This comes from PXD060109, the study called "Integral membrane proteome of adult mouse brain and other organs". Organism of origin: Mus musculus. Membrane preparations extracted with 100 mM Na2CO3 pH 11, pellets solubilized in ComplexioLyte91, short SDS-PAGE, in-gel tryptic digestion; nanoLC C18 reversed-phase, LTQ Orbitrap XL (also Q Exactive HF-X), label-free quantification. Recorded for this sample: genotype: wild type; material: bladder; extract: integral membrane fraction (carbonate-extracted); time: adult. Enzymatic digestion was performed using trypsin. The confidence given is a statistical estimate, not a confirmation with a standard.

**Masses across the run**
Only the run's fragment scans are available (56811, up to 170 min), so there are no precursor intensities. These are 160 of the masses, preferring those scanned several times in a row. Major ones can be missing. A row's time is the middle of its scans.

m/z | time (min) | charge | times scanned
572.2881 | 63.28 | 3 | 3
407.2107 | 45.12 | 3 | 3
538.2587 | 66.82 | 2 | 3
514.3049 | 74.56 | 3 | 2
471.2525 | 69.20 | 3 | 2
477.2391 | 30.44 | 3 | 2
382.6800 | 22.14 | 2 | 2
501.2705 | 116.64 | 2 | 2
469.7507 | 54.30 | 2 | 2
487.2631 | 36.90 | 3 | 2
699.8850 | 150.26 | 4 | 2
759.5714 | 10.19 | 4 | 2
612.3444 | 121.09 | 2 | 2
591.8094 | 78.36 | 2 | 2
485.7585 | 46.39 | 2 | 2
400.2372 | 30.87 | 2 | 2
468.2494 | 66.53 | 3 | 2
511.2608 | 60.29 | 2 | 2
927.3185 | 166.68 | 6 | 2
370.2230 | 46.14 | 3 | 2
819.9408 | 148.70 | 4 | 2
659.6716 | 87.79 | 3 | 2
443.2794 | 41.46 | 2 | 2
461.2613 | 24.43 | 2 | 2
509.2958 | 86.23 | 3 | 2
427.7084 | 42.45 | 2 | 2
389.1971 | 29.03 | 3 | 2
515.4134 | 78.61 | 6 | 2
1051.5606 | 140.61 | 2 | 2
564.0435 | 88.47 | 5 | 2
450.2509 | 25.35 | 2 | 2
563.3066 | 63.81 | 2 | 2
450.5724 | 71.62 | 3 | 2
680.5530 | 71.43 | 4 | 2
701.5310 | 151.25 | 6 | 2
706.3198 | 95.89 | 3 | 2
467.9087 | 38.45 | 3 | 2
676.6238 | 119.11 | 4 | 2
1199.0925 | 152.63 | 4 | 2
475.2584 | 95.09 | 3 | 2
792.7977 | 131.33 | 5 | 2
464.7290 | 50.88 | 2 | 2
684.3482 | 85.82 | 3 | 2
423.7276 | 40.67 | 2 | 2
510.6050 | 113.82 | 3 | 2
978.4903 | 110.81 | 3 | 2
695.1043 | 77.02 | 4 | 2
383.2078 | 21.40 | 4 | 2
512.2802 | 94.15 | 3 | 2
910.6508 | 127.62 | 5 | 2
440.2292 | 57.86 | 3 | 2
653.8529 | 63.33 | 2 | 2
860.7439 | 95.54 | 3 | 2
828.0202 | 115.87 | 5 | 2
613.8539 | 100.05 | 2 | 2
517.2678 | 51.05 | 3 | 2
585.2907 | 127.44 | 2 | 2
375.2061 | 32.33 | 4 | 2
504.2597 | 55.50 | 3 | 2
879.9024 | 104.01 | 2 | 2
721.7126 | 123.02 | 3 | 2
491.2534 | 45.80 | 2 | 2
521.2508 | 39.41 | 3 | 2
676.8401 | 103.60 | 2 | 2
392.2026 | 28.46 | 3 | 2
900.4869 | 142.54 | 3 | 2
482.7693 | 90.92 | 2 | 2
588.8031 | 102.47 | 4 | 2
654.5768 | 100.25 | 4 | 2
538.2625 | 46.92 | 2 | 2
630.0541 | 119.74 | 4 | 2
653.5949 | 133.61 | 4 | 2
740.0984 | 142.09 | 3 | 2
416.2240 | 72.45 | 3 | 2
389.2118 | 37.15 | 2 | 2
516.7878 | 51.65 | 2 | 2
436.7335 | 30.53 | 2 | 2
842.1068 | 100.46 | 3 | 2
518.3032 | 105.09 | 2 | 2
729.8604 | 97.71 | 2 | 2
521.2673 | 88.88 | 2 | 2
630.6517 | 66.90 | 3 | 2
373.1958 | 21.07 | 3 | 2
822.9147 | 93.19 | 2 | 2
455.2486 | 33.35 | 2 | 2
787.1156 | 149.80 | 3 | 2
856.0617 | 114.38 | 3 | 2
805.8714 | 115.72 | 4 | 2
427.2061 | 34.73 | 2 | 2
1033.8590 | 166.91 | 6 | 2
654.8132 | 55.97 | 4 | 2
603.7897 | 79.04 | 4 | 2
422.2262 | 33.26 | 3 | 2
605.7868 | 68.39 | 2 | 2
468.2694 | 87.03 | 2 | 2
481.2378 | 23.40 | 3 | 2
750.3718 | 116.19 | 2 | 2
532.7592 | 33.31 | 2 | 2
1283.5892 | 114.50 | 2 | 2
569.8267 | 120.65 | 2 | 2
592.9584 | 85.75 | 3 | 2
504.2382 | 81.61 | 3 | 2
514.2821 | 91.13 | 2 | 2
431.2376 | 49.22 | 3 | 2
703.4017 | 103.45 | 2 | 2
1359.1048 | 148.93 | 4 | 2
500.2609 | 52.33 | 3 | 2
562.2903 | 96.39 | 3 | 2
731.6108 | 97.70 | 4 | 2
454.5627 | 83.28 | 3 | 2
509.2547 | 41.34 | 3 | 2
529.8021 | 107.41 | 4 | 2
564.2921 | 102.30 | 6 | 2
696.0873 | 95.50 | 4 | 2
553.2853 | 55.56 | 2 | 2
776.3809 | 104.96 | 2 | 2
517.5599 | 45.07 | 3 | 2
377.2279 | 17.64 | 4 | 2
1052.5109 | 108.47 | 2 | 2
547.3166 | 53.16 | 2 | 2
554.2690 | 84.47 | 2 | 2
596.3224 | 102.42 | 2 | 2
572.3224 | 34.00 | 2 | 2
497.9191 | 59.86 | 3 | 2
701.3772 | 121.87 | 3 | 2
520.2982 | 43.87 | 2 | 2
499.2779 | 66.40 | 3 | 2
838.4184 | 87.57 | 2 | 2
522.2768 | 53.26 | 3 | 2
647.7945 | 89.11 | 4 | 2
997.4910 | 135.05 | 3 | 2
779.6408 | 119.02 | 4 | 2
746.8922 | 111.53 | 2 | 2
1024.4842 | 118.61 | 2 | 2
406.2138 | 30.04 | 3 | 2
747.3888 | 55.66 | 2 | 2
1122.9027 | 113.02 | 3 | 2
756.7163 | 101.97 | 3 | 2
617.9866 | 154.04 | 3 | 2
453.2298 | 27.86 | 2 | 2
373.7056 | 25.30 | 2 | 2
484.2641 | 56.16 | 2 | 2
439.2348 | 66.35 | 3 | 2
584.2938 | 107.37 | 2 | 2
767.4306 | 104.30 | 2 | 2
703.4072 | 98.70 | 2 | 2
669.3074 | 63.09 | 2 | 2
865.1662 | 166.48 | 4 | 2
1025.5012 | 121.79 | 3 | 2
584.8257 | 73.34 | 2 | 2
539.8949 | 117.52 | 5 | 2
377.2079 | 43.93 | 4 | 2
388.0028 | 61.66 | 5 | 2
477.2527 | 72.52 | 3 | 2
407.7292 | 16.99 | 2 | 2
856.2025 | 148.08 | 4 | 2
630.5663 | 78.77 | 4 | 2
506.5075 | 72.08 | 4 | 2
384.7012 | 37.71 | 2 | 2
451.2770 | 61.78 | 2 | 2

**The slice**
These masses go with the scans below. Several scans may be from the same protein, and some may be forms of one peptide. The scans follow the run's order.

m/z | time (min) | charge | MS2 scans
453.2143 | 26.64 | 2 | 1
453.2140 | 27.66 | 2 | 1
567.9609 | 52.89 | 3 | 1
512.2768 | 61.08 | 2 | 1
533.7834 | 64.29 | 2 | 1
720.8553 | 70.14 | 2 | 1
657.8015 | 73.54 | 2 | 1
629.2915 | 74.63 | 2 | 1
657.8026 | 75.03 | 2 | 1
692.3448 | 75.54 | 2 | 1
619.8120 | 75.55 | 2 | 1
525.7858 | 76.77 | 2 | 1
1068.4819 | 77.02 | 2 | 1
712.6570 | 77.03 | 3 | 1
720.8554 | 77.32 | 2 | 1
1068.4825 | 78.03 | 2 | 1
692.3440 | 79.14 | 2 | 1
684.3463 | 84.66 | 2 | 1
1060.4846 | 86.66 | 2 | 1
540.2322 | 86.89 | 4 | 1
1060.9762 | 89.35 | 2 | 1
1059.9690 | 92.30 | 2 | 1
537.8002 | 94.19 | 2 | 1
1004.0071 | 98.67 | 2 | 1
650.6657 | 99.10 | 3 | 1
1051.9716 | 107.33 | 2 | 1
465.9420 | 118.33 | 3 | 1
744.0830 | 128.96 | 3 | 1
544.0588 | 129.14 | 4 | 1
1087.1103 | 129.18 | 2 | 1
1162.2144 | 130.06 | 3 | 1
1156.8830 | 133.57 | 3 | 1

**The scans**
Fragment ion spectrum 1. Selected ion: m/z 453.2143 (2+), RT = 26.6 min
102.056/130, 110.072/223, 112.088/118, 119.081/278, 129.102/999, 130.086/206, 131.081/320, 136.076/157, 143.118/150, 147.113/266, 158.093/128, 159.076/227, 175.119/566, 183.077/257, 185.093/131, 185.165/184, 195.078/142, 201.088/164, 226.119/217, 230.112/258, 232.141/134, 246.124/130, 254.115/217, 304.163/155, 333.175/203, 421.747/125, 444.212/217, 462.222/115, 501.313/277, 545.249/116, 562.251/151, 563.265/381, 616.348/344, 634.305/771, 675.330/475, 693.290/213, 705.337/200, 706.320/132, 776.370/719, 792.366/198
Peaks accounted for:
147.113,y1
333.175,y3
462.222,y4
563.265,y5
634.305,y6
705.337,y7
792.366,y8
201.088,b2
444.212,b5
129.102,y1-18
130.086,y1-17
545.249,y5-18
183.077,b2-18
254.115,b3-18
230.112,int SAA
102.056,E immonium
First choice: (ac)-ASAATEGEK
Estimated confidence: confident

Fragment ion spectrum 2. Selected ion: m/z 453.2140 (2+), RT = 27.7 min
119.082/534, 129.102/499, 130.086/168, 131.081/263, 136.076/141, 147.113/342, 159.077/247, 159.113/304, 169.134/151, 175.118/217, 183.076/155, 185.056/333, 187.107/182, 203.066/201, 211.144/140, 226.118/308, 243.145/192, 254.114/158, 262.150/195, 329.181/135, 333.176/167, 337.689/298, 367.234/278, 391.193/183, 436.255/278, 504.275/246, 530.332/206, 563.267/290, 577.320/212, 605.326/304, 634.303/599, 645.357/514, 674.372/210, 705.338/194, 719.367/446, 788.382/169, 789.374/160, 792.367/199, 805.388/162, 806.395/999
Same precursor as scan 1. Shared peaks include that scan's y1, y3, y5, y6, y7 and y8.
Peaks accounted for:
147.113,y1
333.176,y3
563.267,y5
634.303,y6
705.338,y7
792.367,y8
129.102,y1-18
130.086,y1-17
183.076,b2-18
254.114,b3-18
First choice: (ac)-ASAATEGEK
Estimated confidence: confident

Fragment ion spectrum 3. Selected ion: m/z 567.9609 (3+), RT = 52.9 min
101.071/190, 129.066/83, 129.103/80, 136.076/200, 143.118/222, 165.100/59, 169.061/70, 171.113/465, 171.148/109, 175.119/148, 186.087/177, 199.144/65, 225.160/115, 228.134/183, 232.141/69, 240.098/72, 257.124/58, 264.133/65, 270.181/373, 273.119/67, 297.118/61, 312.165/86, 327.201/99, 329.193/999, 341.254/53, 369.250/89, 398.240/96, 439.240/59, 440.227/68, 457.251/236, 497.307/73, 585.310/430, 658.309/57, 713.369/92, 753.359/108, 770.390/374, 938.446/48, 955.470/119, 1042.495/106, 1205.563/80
Peaks accounted for:
175.119,y1
232.141,y2
329.193,y3
165.100,y3^2+
457.251,y4
585.310,y5
713.369,y6
770.390,y7
955.470,y9
1042.495,y10
1205.563,y11
171.113,b2
270.181,b3
369.250,b4
497.307,b5
312.165,y3-17
439.240,y4-18
440.227,y4-17
753.359,y7-17
938.446,y9-17
658.309,y12-18^2+
143.118,a2
341.254,a4
171.148,int VV-28
186.087,int GQ
199.144,int VV
228.134,int VQ
257.124,int QQ
273.119,int SGQ
327.201,int VVQ
398.240,int AVVQ
101.071,Q immonium
136.076,Y immonium
First choice: VAVVQYSGQGQQQPGR
Estimated confidence: confident

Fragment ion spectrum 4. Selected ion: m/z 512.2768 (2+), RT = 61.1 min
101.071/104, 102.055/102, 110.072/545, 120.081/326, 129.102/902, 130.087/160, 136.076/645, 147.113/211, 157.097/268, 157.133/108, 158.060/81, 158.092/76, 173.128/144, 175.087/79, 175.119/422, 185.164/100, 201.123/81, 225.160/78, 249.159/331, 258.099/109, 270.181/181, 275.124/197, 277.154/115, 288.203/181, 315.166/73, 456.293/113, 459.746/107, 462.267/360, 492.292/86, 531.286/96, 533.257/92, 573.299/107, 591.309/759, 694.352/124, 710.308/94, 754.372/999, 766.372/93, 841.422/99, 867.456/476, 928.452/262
Peaks accounted for:
175.119,y1
462.267,y4
591.309,y5
754.372,y6
867.456,y7
157.097,b2
270.181,b3
158.092,y1-17
573.299,y5-18
129.102,a2
173.128,int TV-28
201.123,int TV
249.159,int LY-28
277.154,int LY
136.076,Y immonium
First choice: GVLYQ(deam)TVSR
Estimated confidence: confident

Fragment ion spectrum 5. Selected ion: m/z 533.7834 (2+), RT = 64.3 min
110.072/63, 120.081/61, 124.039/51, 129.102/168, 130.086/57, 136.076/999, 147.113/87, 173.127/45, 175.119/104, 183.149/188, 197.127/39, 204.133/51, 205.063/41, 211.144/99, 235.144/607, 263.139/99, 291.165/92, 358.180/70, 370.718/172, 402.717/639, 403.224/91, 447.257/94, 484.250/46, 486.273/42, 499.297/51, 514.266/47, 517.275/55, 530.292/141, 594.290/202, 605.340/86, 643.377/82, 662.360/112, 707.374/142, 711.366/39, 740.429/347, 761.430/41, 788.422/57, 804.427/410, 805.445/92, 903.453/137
Peaks accounted for:
147.113,y1
204.133,y2
291.165,y3
447.257,y5
594.290,y6
707.374,y7
804.427,y8
402.717,y8^2+
484.250,y9^2+
263.139,b2
129.102,y1-18
130.086,y1-17
530.292,y6-64
643.377,y7-64
740.429,y8-64
370.718,y8-64^2+
235.144,a2
183.149,int PL-28
205.063,int M(ox)G
211.144,int PL
358.180,int PLM(ox)
514.266,int PLM(ox)GV
136.076,Y immonium
First choice: VYPLM(ox)GVSGK
Estimated confidence: confident

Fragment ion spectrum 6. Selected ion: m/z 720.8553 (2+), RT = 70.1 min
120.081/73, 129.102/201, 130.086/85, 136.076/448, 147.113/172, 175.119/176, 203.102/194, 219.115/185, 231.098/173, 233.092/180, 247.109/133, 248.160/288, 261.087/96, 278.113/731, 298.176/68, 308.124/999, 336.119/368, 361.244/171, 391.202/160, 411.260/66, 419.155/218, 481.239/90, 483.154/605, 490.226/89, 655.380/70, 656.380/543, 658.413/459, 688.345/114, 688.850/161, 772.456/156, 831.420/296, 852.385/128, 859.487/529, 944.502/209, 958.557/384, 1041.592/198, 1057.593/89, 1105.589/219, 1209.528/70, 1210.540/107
Peaks accounted for:
147.113,y1
248.160,y2
361.244,y3
658.413,y6
772.456,y7
859.487,y8
958.557,y9
1105.589,y10
336.119,b2
483.154,b3
129.102,y1-18
130.086,y1-17
1041.592,y10-64
419.155,b3-64
308.124,a2
219.115,int M(ox)V-28
247.109,int M(ox)V
298.176,int PSL
411.260,int PSLI
136.076,Y immonium
First choice: (cam)-DYM(ox)VSNPSLITK
Estimated confidence: unlikely
Other contenders: D(cam)YM(ox)VSNPSLITK [unlikely]

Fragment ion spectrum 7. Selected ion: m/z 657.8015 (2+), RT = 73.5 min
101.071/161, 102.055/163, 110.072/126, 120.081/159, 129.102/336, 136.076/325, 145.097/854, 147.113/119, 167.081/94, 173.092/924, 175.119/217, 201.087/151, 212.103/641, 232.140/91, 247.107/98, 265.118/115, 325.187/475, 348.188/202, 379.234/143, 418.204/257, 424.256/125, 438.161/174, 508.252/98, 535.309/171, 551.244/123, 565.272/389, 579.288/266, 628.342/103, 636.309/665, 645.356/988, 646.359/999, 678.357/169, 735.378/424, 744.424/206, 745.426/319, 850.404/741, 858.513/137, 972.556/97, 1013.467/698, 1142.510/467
Peaks accounted for:
175.119,y1
418.204,y3
565.272,y4
636.309,y5
735.378,y6
850.404,y7
1013.467,y8
1142.510,y9
173.092,b2
145.097,a2
201.087,int AE
102.055,E immonium
120.081,F immonium
136.076,Y immonium
First choice: TAEYDVAFGE(cam)R
Estimated confidence: likely

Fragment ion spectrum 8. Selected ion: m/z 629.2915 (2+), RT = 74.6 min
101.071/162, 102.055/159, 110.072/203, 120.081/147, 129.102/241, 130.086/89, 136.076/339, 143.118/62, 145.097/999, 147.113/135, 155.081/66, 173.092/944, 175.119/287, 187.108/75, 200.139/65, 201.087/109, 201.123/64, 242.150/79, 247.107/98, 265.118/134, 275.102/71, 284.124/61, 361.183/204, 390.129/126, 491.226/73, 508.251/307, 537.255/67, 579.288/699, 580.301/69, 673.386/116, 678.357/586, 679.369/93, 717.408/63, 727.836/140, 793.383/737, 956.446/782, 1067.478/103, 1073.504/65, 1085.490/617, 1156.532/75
Peaks accounted for:
175.119,y1
361.183,y3
508.251,y4
579.288,y5
678.357,y6
793.383,y7
956.446,y8
1085.490,y9
1156.532,y10
173.092,b2
491.226,y4-17
1067.478,y9-18
155.081,b2-18
284.124,b3-18
145.097,a2
201.087,int AE
102.055,E immonium
120.081,F immonium
136.076,Y immonium
First choice: TAEYDVAFGER
Estimated confidence: confident

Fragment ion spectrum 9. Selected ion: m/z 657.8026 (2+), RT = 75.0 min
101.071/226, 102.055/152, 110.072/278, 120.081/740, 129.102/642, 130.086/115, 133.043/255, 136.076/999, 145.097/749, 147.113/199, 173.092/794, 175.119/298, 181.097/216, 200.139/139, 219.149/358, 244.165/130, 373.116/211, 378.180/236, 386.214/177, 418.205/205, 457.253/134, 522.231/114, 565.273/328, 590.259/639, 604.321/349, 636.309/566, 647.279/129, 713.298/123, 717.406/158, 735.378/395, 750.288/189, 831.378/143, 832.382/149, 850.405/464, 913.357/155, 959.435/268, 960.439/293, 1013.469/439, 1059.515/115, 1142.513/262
Relative to scan 8, this peptide measures about 57.02 Da heavier. The peaks in common include scan 8's b2 and y1. Shifted by that mass: scan 8's y3 to 418.205, y4 to 565.273, y5 to 636.309, y6 to 735.378, y7 to 850.405.
Peaks accounted for:
175.119,y1
418.205,y3
565.273,y4
636.309,y5
735.378,y6
850.405,y7
1013.469,y8
1142.513,y9
173.092,b2
145.097,a2
102.055,E immonium
120.081,F immonium
136.076,Y immonium
First choice: TAEYDVAFGE(cam)R
Estimated confidence: likely

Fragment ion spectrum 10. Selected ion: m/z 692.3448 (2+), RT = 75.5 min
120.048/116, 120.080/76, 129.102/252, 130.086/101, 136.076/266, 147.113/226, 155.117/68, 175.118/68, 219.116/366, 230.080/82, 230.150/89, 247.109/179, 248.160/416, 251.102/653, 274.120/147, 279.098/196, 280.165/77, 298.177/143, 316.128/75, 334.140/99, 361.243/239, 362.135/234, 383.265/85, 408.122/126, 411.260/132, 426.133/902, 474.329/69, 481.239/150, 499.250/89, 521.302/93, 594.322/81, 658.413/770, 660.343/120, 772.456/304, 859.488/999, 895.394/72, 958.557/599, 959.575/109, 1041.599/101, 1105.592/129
Peaks accounted for:
147.113,y1
248.160,y2
361.243,y3
474.329,y4
658.413,y6
772.456,y7
859.488,y8
958.557,y9
1105.592,y10
279.098,b2
426.133,b3
129.102,y1-18
130.086,y1-17
230.150,y2-18
1041.599,y10-64
362.135,b3-64
408.122,b3-18
251.102,a2
660.343,prec-64^2+
219.116,int M(ox)V-28
247.109,int M(ox)V
280.165,int PSL-18
298.177,int PSL
411.260,int PSLI
136.076,Y immonium
First choice: DYM(ox)VSNPSLITK
Estimated confidence: confident

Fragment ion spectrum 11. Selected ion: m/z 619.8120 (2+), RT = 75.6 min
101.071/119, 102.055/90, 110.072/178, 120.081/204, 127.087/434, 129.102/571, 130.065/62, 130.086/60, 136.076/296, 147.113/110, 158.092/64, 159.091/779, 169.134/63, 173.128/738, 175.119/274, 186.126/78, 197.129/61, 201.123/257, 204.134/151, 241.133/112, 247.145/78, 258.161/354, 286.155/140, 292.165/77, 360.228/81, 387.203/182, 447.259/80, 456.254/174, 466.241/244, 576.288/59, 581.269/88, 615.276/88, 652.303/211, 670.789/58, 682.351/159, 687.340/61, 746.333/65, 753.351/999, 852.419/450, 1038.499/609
Peaks accounted for:
175.119,y1
466.241,y3
581.269,y4
652.303,y5
753.351,y6
852.419,y7
1038.499,y8
201.123,b2
387.203,b3
158.092,y1-17
173.128,a2
258.161,int VW-28
286.155,int VW
101.071,Q immonium
136.076,Y immonium
159.091,W immonium
First choice: TVWVTADQYR
Estimated confidence: confident

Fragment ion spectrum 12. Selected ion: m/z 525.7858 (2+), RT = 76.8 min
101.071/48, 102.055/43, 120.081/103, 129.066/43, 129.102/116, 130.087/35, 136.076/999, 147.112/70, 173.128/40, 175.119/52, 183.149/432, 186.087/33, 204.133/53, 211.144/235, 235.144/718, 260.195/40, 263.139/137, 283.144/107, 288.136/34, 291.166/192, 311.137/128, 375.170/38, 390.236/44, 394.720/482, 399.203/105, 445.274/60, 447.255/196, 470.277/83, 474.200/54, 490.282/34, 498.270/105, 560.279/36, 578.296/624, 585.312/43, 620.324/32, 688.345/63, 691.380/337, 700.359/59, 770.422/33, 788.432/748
Relative to scan 5, the neutral mass is about 16.00 Da lighter. The peaks in common include that scan's b2, y1, y2, y3 and y5. Moved by the same mass, divided by the ion's charge: scan 5's y6 to 578.296, y7 to 691.380, y8 to 788.432, y8^2+ to 394.720.
Peaks accounted for:
147.112,y1
204.133,y2
291.166,y3
390.236,y4
447.255,y5
578.296,y6
691.380,y7
788.432,y8
394.720,y8^2+
263.139,b2
129.102,y1-18
130.087,y1-17
770.422,y8-18
235.144,a2
183.149,int PL-28
211.144,int PL
288.136,int MGV
375.170,int MGVS
399.203,int PLMG
498.270,int PLMGV
136.076,Y immonium
First choice: VYPLMGVSGK
Estimated confidence: confident

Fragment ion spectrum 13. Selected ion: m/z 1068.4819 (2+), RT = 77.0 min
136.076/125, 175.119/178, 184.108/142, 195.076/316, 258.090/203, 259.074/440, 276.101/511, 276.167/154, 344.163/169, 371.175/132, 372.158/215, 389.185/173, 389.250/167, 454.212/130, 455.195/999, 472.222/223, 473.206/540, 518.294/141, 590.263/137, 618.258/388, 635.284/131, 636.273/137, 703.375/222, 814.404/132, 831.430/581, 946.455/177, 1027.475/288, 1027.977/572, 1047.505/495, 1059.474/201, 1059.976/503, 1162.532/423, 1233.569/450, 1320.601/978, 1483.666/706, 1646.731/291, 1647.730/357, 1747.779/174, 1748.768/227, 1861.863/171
Peaks accounted for:
175.119,y1
276.167,y2
389.250,y3
518.294,y4
703.375,y6
831.430,y7
946.455,y8
1047.505,y9
1162.532,y10
1233.569,y11
1320.601,y12
1483.666,y13
1646.731,y14
1747.779,y15
276.101,b2
389.185,b3
814.404,y7-17
258.090,b2-18
259.074,b2-17
371.175,b3-18
372.158,b3-17
472.222,b4-18
473.206,b4-17
635.284,b5-18
636.273,b5-17
1059.474,prec-18^2+
1059.976,prec-17^2+
136.076,Y immonium
1647.730,y14 isotope
1748.768,y15 isotope
First choice: QM(ox)LTYYSADTDQGQELTR
Estimated confidence: confident

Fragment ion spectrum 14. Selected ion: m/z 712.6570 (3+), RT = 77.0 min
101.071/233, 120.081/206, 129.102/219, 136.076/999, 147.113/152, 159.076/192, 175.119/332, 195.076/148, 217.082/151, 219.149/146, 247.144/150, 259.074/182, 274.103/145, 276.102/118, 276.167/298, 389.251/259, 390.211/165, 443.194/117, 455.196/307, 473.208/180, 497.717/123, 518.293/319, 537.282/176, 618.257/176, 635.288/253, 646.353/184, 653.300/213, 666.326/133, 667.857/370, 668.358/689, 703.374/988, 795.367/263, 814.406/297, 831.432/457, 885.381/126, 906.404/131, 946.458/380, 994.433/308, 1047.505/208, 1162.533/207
Same neutral mass as scan 13, in a different charge state and at about the same time. Recurring here: that scan's y2, y3, y4, y6, y7, y8, y9 and y10.
Peaks accounted for:
175.119,y1
276.167,y2
389.251,y3
518.293,y4
646.353,y5
703.374,y6
831.432,y7
946.458,y8
1047.505,y9
1162.533,y10
276.102,b2
653.300,b5
814.406,y7-17
259.074,b2-17
473.208,b4-17
635.288,b5-18
885.381,b7-18
101.071,a1
159.076,int SA
217.082,int DT
274.103,int SAD
136.076,Y immonium
First choice: QM(ox)LTYYSADTDQGQELTR
Estimated confidence: confident

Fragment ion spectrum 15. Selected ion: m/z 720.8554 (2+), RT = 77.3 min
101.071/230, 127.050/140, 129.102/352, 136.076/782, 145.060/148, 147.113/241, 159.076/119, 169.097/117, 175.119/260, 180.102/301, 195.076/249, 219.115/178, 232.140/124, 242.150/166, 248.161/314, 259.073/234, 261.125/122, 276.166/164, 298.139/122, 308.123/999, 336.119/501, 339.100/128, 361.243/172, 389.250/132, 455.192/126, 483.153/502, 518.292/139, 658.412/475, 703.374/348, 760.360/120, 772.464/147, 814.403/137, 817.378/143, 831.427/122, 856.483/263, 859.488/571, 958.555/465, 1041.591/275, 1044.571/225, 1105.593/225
Peaks accounted for:
147.113,y1
248.161,y2
361.243,y3
658.412,y6
859.488,y8
958.555,y9
1105.593,y10
336.119,b2
483.153,b3
129.102,y1-18
1041.591,y10-64
145.060,a1
308.123,a2
136.076,Y immonium
First choice: (cam)-DYM(ox)VSNPSLITK
Estimated confidence: possible
Other contenders: D(cam)YM(ox)VSNPSLITK [unlikely]

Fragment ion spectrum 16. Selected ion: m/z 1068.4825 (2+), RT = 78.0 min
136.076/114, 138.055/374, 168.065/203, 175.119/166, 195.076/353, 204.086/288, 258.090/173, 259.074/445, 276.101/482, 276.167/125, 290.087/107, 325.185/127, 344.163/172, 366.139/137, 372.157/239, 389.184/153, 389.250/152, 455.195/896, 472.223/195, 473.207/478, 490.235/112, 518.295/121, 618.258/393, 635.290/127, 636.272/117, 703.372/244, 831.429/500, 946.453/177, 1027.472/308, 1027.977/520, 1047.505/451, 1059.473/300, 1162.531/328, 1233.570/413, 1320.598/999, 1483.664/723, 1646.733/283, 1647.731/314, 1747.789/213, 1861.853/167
Same precursor as scan 13. The peaks in common include that scan's y8, y9, y10, y11, y12, y13, y14 and y15.
Peaks accounted for:
175.119,y1
276.167,y2
389.250,y3
518.295,y4
703.372,y6
831.429,y7
946.453,y8
1047.505,y9
1162.531,y10
1233.570,y11
1320.598,y12
1483.664,y13
1646.733,y14
1747.789,y15
276.101,b2
389.184,b3
490.235,b4
258.090,b2-18
259.074,b2-17
325.185,b3-64
372.157,b3-17
472.223,b4-18
473.207,b4-17
635.290,b5-18
636.272,b5-17
1059.473,prec-18^2+
136.076,Y immonium
1647.731,y14 isotope
First choice: QM(ox)LTYYSADTDQGQELTR
Estimated confidence: confident

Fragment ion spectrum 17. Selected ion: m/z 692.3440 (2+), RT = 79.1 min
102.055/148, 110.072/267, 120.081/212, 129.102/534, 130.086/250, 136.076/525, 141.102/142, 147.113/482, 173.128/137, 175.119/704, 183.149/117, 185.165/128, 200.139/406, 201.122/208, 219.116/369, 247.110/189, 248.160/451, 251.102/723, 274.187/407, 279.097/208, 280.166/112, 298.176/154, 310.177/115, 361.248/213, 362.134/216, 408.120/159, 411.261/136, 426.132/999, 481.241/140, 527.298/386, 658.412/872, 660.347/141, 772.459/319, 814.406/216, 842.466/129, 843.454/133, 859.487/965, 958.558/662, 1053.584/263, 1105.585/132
Same precursor as scan 10, but 4 min later. Shared peaks include that scan's y1, y2, y3, y6, y7, y8, y9 and y10.
Peaks accounted for:
147.113,y1
248.160,y2
361.248,y3
658.412,y6
772.459,y7
859.487,y8
958.558,y9
1105.585,y10
279.097,b2
426.132,b3
129.102,y1-18
130.086,y1-17
842.466,y8-17
362.134,b3-64
408.120,b3-18
251.102,a2
660.347,prec-64^2+
173.128,int SL-28
201.122,int SL
219.116,int M(ox)V-28
247.110,int M(ox)V
280.166,int PSL-18
298.176,int PSL
411.261,int PSLI
136.076,Y immonium
First choice: DYM(ox)VSNPSLITK
Estimated confidence: confident

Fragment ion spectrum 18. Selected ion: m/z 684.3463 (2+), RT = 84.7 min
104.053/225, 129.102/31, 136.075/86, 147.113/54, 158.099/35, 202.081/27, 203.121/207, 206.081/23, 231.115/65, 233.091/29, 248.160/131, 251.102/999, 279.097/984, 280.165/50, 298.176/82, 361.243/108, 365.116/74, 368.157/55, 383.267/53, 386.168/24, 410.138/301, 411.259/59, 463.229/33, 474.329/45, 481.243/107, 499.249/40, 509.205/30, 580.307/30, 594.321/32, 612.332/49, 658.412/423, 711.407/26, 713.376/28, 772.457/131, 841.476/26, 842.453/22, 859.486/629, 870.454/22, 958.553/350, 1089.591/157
Compared with scan 17, the neutral mass is about 16.00 Da lighter. Recurring here: that scan's b2, y1, y2, y3, y6, y7, y8 and y9. Shifted by that mass: scan 17's b3 to 410.138, y10 to 1089.591.
Peaks accounted for:
147.113,y1
248.160,y2
361.243,y3
474.329,y4
658.412,y6
772.457,y7
859.486,y8
958.553,y9
1089.591,y10
279.097,b2
410.138,b3
509.205,b4
129.102,y1-18
841.476,y8-18
842.453,y8-17
251.102,a2
202.081,int SN
203.121,int MV-28
231.115,int MV
280.165,int PSL-18
298.176,int PSL
386.168,int SNPS
411.259,int PSLI
104.053,M immonium
136.075,Y immonium
First choice: DYMVSNPSLITK
Estimated confidence: confident

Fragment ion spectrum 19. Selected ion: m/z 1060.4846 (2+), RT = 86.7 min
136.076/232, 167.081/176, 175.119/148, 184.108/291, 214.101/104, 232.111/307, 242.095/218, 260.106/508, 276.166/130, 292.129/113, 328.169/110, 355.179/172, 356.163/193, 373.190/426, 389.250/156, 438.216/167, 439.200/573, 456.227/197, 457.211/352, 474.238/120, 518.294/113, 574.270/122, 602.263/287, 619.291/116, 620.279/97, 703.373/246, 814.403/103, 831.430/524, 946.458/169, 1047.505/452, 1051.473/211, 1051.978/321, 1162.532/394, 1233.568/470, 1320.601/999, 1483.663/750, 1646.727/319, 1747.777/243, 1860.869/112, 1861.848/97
Against scan 14, the neutral mass is about 15.99 Da lighter. Shared peaks include scan 14's y2, y3, y4, y6, y7, y8, y9 and y10. Moved by the same mass: scan 14's b2 to 260.106.
Peaks accounted for:
175.119,y1
276.166,y2
389.250,y3
518.294,y4
703.373,y6
831.430,y7
946.458,y8
1047.505,y9
1162.532,y10
1233.568,y11
1320.601,y12
1483.663,y13
1646.727,y14
1747.777,y15
1860.869,y16
260.106,b2
373.190,b3
474.238,b4
814.403,y7-17
242.095,b2-18
355.179,b3-18
356.163,b3-17
456.227,b4-18
457.211,b4-17
619.291,b5-18
620.279,b5-17
232.111,a2
1051.473,prec-18^2+
1051.978,prec-17^2+
136.076,Y immonium
First choice: QMLTYYSADTDQGQELTR
Estimated confidence: confident

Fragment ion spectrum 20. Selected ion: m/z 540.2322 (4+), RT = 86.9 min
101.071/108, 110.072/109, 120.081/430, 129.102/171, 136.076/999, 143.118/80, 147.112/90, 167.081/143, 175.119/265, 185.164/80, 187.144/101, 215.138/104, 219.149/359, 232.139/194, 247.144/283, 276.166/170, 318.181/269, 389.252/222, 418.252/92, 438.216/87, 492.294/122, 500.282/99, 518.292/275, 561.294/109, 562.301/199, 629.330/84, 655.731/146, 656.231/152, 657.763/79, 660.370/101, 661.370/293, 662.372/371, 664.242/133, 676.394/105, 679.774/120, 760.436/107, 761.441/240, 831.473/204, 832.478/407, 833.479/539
Peaks accounted for:
175.119,y1
276.166,y2
389.252,y3
518.292,y4
679.774,y12^2+
500.282,y4-18
629.330,y5-17
101.071,a1
136.076,Y immonium
First choice: QMLTYYSADTDQGQELTR with a calcium ion in place of two protons (+37.947 Da); the site is not settled
Estimated confidence: possible

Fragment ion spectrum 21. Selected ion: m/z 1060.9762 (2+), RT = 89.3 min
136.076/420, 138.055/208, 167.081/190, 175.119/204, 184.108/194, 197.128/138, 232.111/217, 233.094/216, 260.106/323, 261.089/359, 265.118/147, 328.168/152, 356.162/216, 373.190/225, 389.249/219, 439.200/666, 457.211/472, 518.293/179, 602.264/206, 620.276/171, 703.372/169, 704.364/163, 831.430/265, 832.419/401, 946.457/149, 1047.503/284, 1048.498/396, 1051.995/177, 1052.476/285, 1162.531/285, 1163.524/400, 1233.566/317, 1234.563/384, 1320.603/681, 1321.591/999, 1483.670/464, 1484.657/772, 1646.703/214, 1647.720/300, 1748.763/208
Against scan 19, the neutral mass is about 0.98 Da heavier. The peaks in common include that scan's b2, b3, y1, y3, y4 and y6. Shifted by that mass: scan 19's y7 to 832.419, y9 to 1048.498, y10 to 1163.524, y11 to 1234.563, y12 to 1321.591.
Peaks accounted for:
175.119,y1
389.249,y3
518.293,y4
703.372,y6
832.419,y7
1048.498,y9
1163.524,y10
1234.563,y11
1321.591,y12
1484.657,y13
1647.720,y14
1748.763,y15
260.106,b2
373.190,b3
356.162,b3-17
457.211,b4-17
620.276,b5-17
232.111,a2
1052.476,prec-17^2+
265.118,int TY
136.076,Y immonium
First choice: QMLTYYSADTDQ(deam)GQELTR
Estimated confidence: possible
Other contenders: QMLTYYSADTDQGQ(deam)ELTR [unlikely]

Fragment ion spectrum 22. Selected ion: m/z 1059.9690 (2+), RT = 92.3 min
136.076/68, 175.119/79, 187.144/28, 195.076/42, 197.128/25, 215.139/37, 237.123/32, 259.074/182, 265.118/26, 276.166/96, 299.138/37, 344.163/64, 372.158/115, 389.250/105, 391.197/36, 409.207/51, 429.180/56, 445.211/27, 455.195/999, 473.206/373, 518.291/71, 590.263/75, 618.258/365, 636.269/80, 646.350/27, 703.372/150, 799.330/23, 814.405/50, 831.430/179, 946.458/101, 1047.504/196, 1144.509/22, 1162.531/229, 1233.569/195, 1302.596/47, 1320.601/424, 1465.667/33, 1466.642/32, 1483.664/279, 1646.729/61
Relative to scan 14, the neutral mass is about 17.03 Da lighter. Recurring here: scan 14's y3, y4, y5, y6, y7, y8, y9 and y10. Moved by the same mass: scan 14's b2 to 259.074, b5 to 636.269.
Peaks accounted for:
175.119,y1
276.166,y2
389.250,y3
518.291,y4
646.350,y5
703.372,y6
831.430,y7
946.458,y8
1047.504,y9
1162.531,y10
1233.569,y11
1320.601,y12
1483.664,y13
1646.729,y14
259.074,b2
372.158,b3
473.206,b4
636.269,b5
799.330,b6
814.405,y7-17
1302.596,y12-18
1466.642,y13-17
195.076,b2-64
409.207,b4-64
455.195,b4-18
618.258,b5-18
344.163,a3
445.211,a4
187.144,int LT-28
197.128,int LT-18
215.139,int LT
237.123,int TY-28
265.118,int TY
136.076,Y immonium
First choice: (pyro)-QM(ox)LTYYSADTDQGQELTR
Estimated confidence: confident

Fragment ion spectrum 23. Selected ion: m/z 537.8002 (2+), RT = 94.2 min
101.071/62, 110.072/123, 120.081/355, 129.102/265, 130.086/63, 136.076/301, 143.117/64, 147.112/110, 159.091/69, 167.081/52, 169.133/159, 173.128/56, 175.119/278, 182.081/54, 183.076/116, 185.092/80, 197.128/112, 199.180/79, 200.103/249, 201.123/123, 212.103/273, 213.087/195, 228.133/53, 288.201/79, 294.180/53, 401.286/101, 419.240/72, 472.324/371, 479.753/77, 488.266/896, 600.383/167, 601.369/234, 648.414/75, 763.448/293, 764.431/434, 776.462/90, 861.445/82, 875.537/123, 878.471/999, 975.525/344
Peaks accounted for:
175.119,y1
288.201,y2
401.286,y3
472.324,y4
600.383,y5
763.448,y6
878.471,y7
975.525,y8
488.266,y8^2+
197.128,b2
861.445,y7-17
479.753,y8-17^2+
169.133,a2
185.092,int PN(deam)-28
200.103,int QA
213.087,int PN(deam)
101.071,Q immonium
136.076,Y immonium
First choice: VPN(deam)YQALLR
Estimated confidence: possible
Other contenders: VPNYQ(deam)ALLR [possible]

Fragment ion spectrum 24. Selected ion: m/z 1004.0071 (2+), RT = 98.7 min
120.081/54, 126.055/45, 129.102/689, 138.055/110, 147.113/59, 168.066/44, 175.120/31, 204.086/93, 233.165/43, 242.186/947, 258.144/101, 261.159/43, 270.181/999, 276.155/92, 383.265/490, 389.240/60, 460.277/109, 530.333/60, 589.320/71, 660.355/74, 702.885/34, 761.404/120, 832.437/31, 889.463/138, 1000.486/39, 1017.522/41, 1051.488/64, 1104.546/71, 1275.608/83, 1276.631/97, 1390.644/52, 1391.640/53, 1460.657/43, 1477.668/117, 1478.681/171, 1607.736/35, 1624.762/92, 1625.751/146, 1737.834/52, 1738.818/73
Peaks accounted for:
147.113,y1
276.155,y2
389.240,y3
460.277,y4
589.320,y5
660.355,y6
761.404,y7
832.437,y8
889.463,y9
1017.522,y10
1104.546,y11
1275.608,y13
1390.644,y14
1477.668,y15
1737.834,y17
270.181,b2
383.265,b3
530.333,b4
258.144,y2-18
1000.486,y10-17
1460.657,y15-17
129.102,a1
242.186,a2
233.165,int LF-28
261.159,int LF
120.081,F immonium
1391.640,y14 isotope
1478.681,y15 isotope
First choice: (cam)-VLLFSDGNSQGATAEAIEK
Estimated confidence: likely

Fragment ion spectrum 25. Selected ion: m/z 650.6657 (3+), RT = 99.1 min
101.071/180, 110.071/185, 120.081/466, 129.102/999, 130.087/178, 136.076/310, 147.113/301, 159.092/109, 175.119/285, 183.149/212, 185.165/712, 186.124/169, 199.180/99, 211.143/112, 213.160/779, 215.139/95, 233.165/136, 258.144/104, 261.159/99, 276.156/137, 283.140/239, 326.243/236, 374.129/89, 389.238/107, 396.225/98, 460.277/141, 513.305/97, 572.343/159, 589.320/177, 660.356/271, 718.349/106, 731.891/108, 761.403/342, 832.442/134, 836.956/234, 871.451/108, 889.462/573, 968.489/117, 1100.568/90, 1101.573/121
Peaks accounted for:
147.113,y1
276.156,y2
389.238,y3
460.277,y4
589.320,y5
660.356,y6
761.403,y7
832.442,y8
889.462,y9
213.160,b2
326.243,b3
129.102,y1-18
130.087,y1-17
258.144,y2-18
871.451,y9-18
185.165,a2
233.165,int LF-28
261.159,int LF
374.129,int SDGN
101.071,Q immonium
120.081,F immonium
First choice: VLLFSDGNSQGATAEAIEK
Estimated confidence: confident

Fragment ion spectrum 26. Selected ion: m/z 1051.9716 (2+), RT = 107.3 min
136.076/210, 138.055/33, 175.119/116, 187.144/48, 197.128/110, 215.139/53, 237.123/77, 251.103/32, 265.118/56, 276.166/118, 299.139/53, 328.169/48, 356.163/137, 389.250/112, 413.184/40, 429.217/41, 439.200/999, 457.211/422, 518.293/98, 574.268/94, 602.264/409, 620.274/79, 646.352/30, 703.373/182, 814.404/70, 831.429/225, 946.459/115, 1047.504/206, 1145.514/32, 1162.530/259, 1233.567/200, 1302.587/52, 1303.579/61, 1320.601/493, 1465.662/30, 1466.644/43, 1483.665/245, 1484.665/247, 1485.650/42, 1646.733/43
Relative to scan 22, the neutral mass is about 15.99 Da lighter. The peaks in common include that scan's y7, y8, y9, y10, y11, y12, y13 and y14. Shifted by that mass: that scan's b3 to 356.163, b4 to 457.211, b5 to 620.274.
Peaks accounted for:
175.119,y1
276.166,y2
389.250,y3
518.293,y4
646.352,y5
703.373,y6
831.429,y7
946.459,y8
1047.504,y9
1162.530,y10
1233.567,y11
1320.601,y12
1483.665,y13
1646.733,y14
356.163,b3
457.211,b4
620.274,b5
814.404,y7-17
1145.514,y10-17
1302.587,y12-18
1303.579,y12-17
1465.662,y13-18
1466.644,y13-17
439.200,b4-18
602.264,b5-18
328.169,a3
429.217,a4
187.144,int LT-28
197.128,int LT-18
215.139,int LT
237.123,int TY-28
251.103,int YS
265.118,int TY
136.076,Y immonium
1484.665,y13 isotope
First choice: (pyro)-QMLTYYSADTDQGQELTR
Estimated confidence: confident

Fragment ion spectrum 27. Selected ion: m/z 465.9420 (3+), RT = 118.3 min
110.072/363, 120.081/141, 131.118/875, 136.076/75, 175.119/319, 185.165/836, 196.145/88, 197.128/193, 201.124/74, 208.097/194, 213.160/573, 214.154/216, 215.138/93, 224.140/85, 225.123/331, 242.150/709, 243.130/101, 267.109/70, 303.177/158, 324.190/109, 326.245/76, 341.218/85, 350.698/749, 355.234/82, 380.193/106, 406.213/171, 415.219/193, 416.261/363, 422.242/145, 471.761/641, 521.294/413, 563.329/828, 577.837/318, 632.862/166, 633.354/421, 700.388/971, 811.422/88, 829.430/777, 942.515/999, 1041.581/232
Peaks accounted for:
175.119,y1
303.177,y2
416.261,y3
563.329,y4
700.388,y5
350.698,y5^2+
829.430,y6
415.219,y6^2+
942.515,y7
471.761,y7^2+
1041.581,y8
521.294,y8^2+
577.837,y9^2+
242.150,b2
355.234,b3
811.422,y6-18
406.213,y6-18^2+
632.862,y10-18^2+
633.354,y10-17^2+
224.140,b2-18
225.123,b2-17
214.154,a2
185.165,int LV-28
213.160,int LV
267.109,int EH
326.245,int LVL
341.218,int QLV
380.193,int LEH
110.072,H immonium
120.081,F immonium
First choice: LQLVLEHFLQR
Estimated confidence: confident

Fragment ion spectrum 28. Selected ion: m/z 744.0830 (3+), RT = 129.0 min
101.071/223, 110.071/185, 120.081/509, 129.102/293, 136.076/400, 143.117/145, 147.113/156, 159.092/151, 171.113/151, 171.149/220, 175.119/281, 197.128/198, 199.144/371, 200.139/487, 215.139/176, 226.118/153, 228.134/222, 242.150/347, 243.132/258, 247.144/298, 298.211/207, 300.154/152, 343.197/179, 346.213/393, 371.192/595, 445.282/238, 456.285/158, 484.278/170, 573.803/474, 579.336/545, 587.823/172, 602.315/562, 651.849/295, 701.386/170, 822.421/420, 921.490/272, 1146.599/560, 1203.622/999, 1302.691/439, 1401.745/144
Peaks accounted for:
175.119,y1
579.336,y4
822.421,y6
921.490,y7
1146.599,y9
573.803,y9^2+
1203.622,y10
602.315,y10^2+
1302.691,y11
651.849,y11^2+
701.386,y12^2+
242.150,b3
371.192,b4
484.278,b5
101.071,a2
343.197,a4
456.285,a5
143.117,int GI-28
171.113,int GI
171.149,int VV-28
199.144,int VV
200.139,int QV-28
215.139,int IE-28
226.118,int PQ
228.134,int QV
243.132,int IE
247.144,int FV
298.211,int VVV
300.154,int GIE
346.213,int FVV
445.282,int FVVV
110.071,H immonium
120.081,F immonium
First choice: AGIEIFVVVVGPQVNEPH(cam)IR
Estimated confidence: likely

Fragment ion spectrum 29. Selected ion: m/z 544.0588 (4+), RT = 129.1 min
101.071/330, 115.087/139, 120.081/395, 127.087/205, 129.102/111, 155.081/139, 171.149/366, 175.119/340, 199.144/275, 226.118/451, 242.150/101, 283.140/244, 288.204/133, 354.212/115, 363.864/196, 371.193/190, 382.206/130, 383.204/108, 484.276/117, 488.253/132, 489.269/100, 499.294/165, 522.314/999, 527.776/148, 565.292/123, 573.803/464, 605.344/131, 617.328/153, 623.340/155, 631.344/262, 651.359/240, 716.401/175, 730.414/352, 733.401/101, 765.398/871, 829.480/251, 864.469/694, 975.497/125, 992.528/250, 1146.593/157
Peaks accounted for:
175.119,y1
288.204,y2
522.314,y4
651.359,y5
765.398,y6
383.204,y6^2+
864.469,y7
992.528,y8
363.864,y9^3+
1146.593,y10
573.803,y10^2+
623.340,y11^2+
242.150,b3
371.193,b4
484.276,b5
631.344,b6
730.414,b7
829.480,b8
975.497,y8-17
488.253,y8-17^2+
565.292,y10-17^2+
101.071,a2
127.087,int GP-28
155.081,int GP
171.149,int VV-28
199.144,int VV
226.118,int PQ
283.140,int GPQ
382.206,int VGPQ
489.269,int EIFV
120.081,F immonium
First choice: AGIEIFVVVVGPQVNEPHIR
Estimated confidence: confident

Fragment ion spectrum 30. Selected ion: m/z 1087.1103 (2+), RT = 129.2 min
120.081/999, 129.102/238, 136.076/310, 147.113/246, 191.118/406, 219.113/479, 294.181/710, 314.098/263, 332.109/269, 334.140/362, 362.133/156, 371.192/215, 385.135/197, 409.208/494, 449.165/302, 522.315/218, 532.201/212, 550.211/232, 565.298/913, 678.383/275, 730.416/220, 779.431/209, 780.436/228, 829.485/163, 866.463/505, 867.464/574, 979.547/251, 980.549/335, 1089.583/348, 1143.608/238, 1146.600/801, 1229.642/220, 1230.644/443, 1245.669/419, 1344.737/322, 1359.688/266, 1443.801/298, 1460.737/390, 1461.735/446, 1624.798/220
Same neutral mass as scan 29, in a different charge state and at about the same time. The peaks in common include scan 29's b4, b7, b8, y4 and y10.
Peaks accounted for:
522.315,y4
1089.583,y9
1146.600,y10
1245.669,y11
1344.737,y12
1443.801,y13
371.192,b4
730.416,b7
829.485,b8
565.298,y10-17^2+
120.081,F immonium
First choice: AGIEIFVVVVGPQVNEPHIR
Estimated confidence: probable
Looks chimeric with: FADDTYTESYISTIGVDFK (2+, m/z 1086.50): y1 147.113, b2 219.113, y2 294.181, b3 334.140, y3 409.208, b4 449.165, b5 550.211, y6 678.383, y7 779.431, y8 866.463, y9 979.547, y11 1229.642

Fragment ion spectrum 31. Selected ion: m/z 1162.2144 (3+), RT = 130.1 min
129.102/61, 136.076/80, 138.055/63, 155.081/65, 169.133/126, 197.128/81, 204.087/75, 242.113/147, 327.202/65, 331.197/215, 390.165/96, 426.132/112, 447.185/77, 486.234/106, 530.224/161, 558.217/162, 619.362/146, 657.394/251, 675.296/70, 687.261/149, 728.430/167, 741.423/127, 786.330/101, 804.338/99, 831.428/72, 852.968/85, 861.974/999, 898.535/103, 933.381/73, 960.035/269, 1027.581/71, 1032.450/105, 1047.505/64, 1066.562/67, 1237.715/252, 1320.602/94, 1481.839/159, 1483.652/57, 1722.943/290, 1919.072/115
Compared with scan 16, this peptide measures about 1348.67 Da heavier. Recurring here: scan 16's y7, y9, y12 and y13.
Peaks accounted for:
831.428,y7
1047.505,y9
1320.602,y12
1483.652,y13
426.132,b3
136.076,Y immonium
First choice: DYM(ox)VSNPSLITKQMLTYYSADTDQGQELTR
Estimated confidence: possible
Looks chimeric with: EEGPYEVEVTYDGVPVPGSPFPLEAVAPTKPSK (3+, m/z 1162.58): y3 331.197, y6 657.394, y7 728.430, b7 804.338, y9 898.535, b8 933.381, y10 1027.581, b9 1032.450, y12 1237.715, y14 1481.839, y17 1722.943

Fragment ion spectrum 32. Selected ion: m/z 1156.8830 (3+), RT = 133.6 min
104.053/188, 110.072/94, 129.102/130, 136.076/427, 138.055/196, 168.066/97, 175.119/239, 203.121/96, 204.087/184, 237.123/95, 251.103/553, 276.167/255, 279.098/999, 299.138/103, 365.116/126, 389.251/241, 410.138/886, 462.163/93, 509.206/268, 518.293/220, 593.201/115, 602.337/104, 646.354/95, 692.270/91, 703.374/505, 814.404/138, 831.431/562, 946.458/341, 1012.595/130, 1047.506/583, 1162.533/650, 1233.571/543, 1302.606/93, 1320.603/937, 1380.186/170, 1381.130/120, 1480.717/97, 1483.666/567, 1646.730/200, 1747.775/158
Compared with scan 19, the neutral mass is about 1348.67 Da heavier. Recurring here: scan 19's y8, y9, y10, y11, y12, y13, y14 and y15.
Peaks accounted for:
175.119,y1
276.167,y2
389.251,y3
518.293,y4
646.354,y5
703.374,y6
831.431,y7
946.458,y8
1047.506,y9
1162.533,y10
1233.571,y11
1320.603,y12
1483.666,y13
1646.730,y14
1747.775,y15
1380.186,y24^2+
1480.717,y26^2+
279.098,b2
410.138,b3
509.206,b4
814.404,y7-17
692.270,b6-18
251.103,a2
104.053,M immonium
136.076,Y immonium
First choice: DYMVSNPSLITKQMLTYYSADTDQGQELTR
Estimated confidence: confident

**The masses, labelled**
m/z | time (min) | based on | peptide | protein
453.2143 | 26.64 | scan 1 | (ac)-ASAATEGEK | Upk1a
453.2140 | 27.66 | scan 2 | (ac)-ASAATEGEK | Upk1a
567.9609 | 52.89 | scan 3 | VAVVQYSGQGQQQPGR | Col6a1
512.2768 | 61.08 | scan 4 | GVLYQ(deam)TVSR | Col6a1
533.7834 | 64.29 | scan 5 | VYPLM(ox)GVSGK | Upk1a
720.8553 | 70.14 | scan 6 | (cam)-DYM(ox)VSNPSLITK (only a guess) | Upk1a, if the peptide is right
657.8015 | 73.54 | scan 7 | TAEYDVAFGE(cam)R (uncertain) | Col6a1, if the peptide is right
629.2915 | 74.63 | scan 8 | TAEYDVAFGER | Col6a1
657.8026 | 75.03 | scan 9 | TAEYDVAFGE(cam)R (uncertain) | Col6a1, if the peptide is right
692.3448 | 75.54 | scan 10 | DYM(ox)VSNPSLITK | Upk1a
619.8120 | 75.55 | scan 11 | TVWVTADQYR | Upk1a
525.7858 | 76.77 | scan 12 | VYPLMGVSGK | Upk1a
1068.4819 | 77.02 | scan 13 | QM(ox)LTYYSADTDQGQELTR | Upk1a
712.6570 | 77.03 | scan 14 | QM(ox)LTYYSADTDQGQELTR | Upk1a
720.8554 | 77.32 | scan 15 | (cam)-DYM(ox)VSNPSLITK (only a guess) | Upk1a, if the peptide is right
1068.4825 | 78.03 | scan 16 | QM(ox)LTYYSADTDQGQELTR | Upk1a
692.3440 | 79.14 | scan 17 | DYM(ox)VSNPSLITK | Upk1a
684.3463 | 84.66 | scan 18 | DYMVSNPSLITK | Upk1a
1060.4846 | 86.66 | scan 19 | QMLTYYSADTDQGQELTR | Upk1a
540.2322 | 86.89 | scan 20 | QMLTYYSADTDQGQELTR plus a calcium ion in place of two protons (+37.947 Da), site not determined (only a guess) | Upk1a, if the peptide is right
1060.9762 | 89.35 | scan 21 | QMLTYYSADTDQ(deam)GQELTR (site uncertain) | Upk1a
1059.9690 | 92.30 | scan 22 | (pyro)-QM(ox)LTYYSADTDQGQELTR | Upk1a
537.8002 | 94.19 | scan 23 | VPN(deam)YQALLR (site uncertain) | Col6a1
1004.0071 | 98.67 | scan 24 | (cam)-VLLFSDGNSQGATAEAIEK (uncertain) | Col6a1, if the peptide is right
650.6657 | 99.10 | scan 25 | VLLFSDGNSQGATAEAIEK | Col6a1
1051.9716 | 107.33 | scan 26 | (pyro)-QMLTYYSADTDQGQELTR | Upk1a
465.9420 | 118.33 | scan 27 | LQLVLEHFLQR | Rusf1
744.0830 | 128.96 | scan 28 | AGIEIFVVVVGPQVNEPH(cam)IR (uncertain) | Col6a1, if the peptide is right
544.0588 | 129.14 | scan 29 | AGIEIFVVVVGPQVNEPHIR | Col6a1
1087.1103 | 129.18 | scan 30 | AGIEIFVVVVGPQVNEPHIR | Col6a1
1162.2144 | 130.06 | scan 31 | DYM(ox)VSNPSLITKQMLTYYSADTDQGQELTR (uncertain) | Upk1a, if the peptide is right
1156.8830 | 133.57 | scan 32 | DYMVSNPSLITKQMLTYYSADTDQGQELTR | Upk1a

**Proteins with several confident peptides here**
- Scans 1, 2, 5, 10, 11, 12, 13, 14, 16, 17, 18, 19, 21, 22, 26 and 32: 6 peptides of Uroplakin-1a (Upk1a, Q9D132). These scans cover residues 2-10, 37-56 and 118-147 of its 257 residues. Scans 6, 15, 20 and 31 may belong here too.
- Scans 3, 4, 8, 23, 25, 29 and 30: 6 peptides of Collagen alpha-1(VI) chain (Col6a1, Q04857). These scans cover residues 870-885, 936-954, 962-981, 988-998 and 1003-1020 of its 1025 residues. Scans 7, 9, 24 and 28 may belong here too.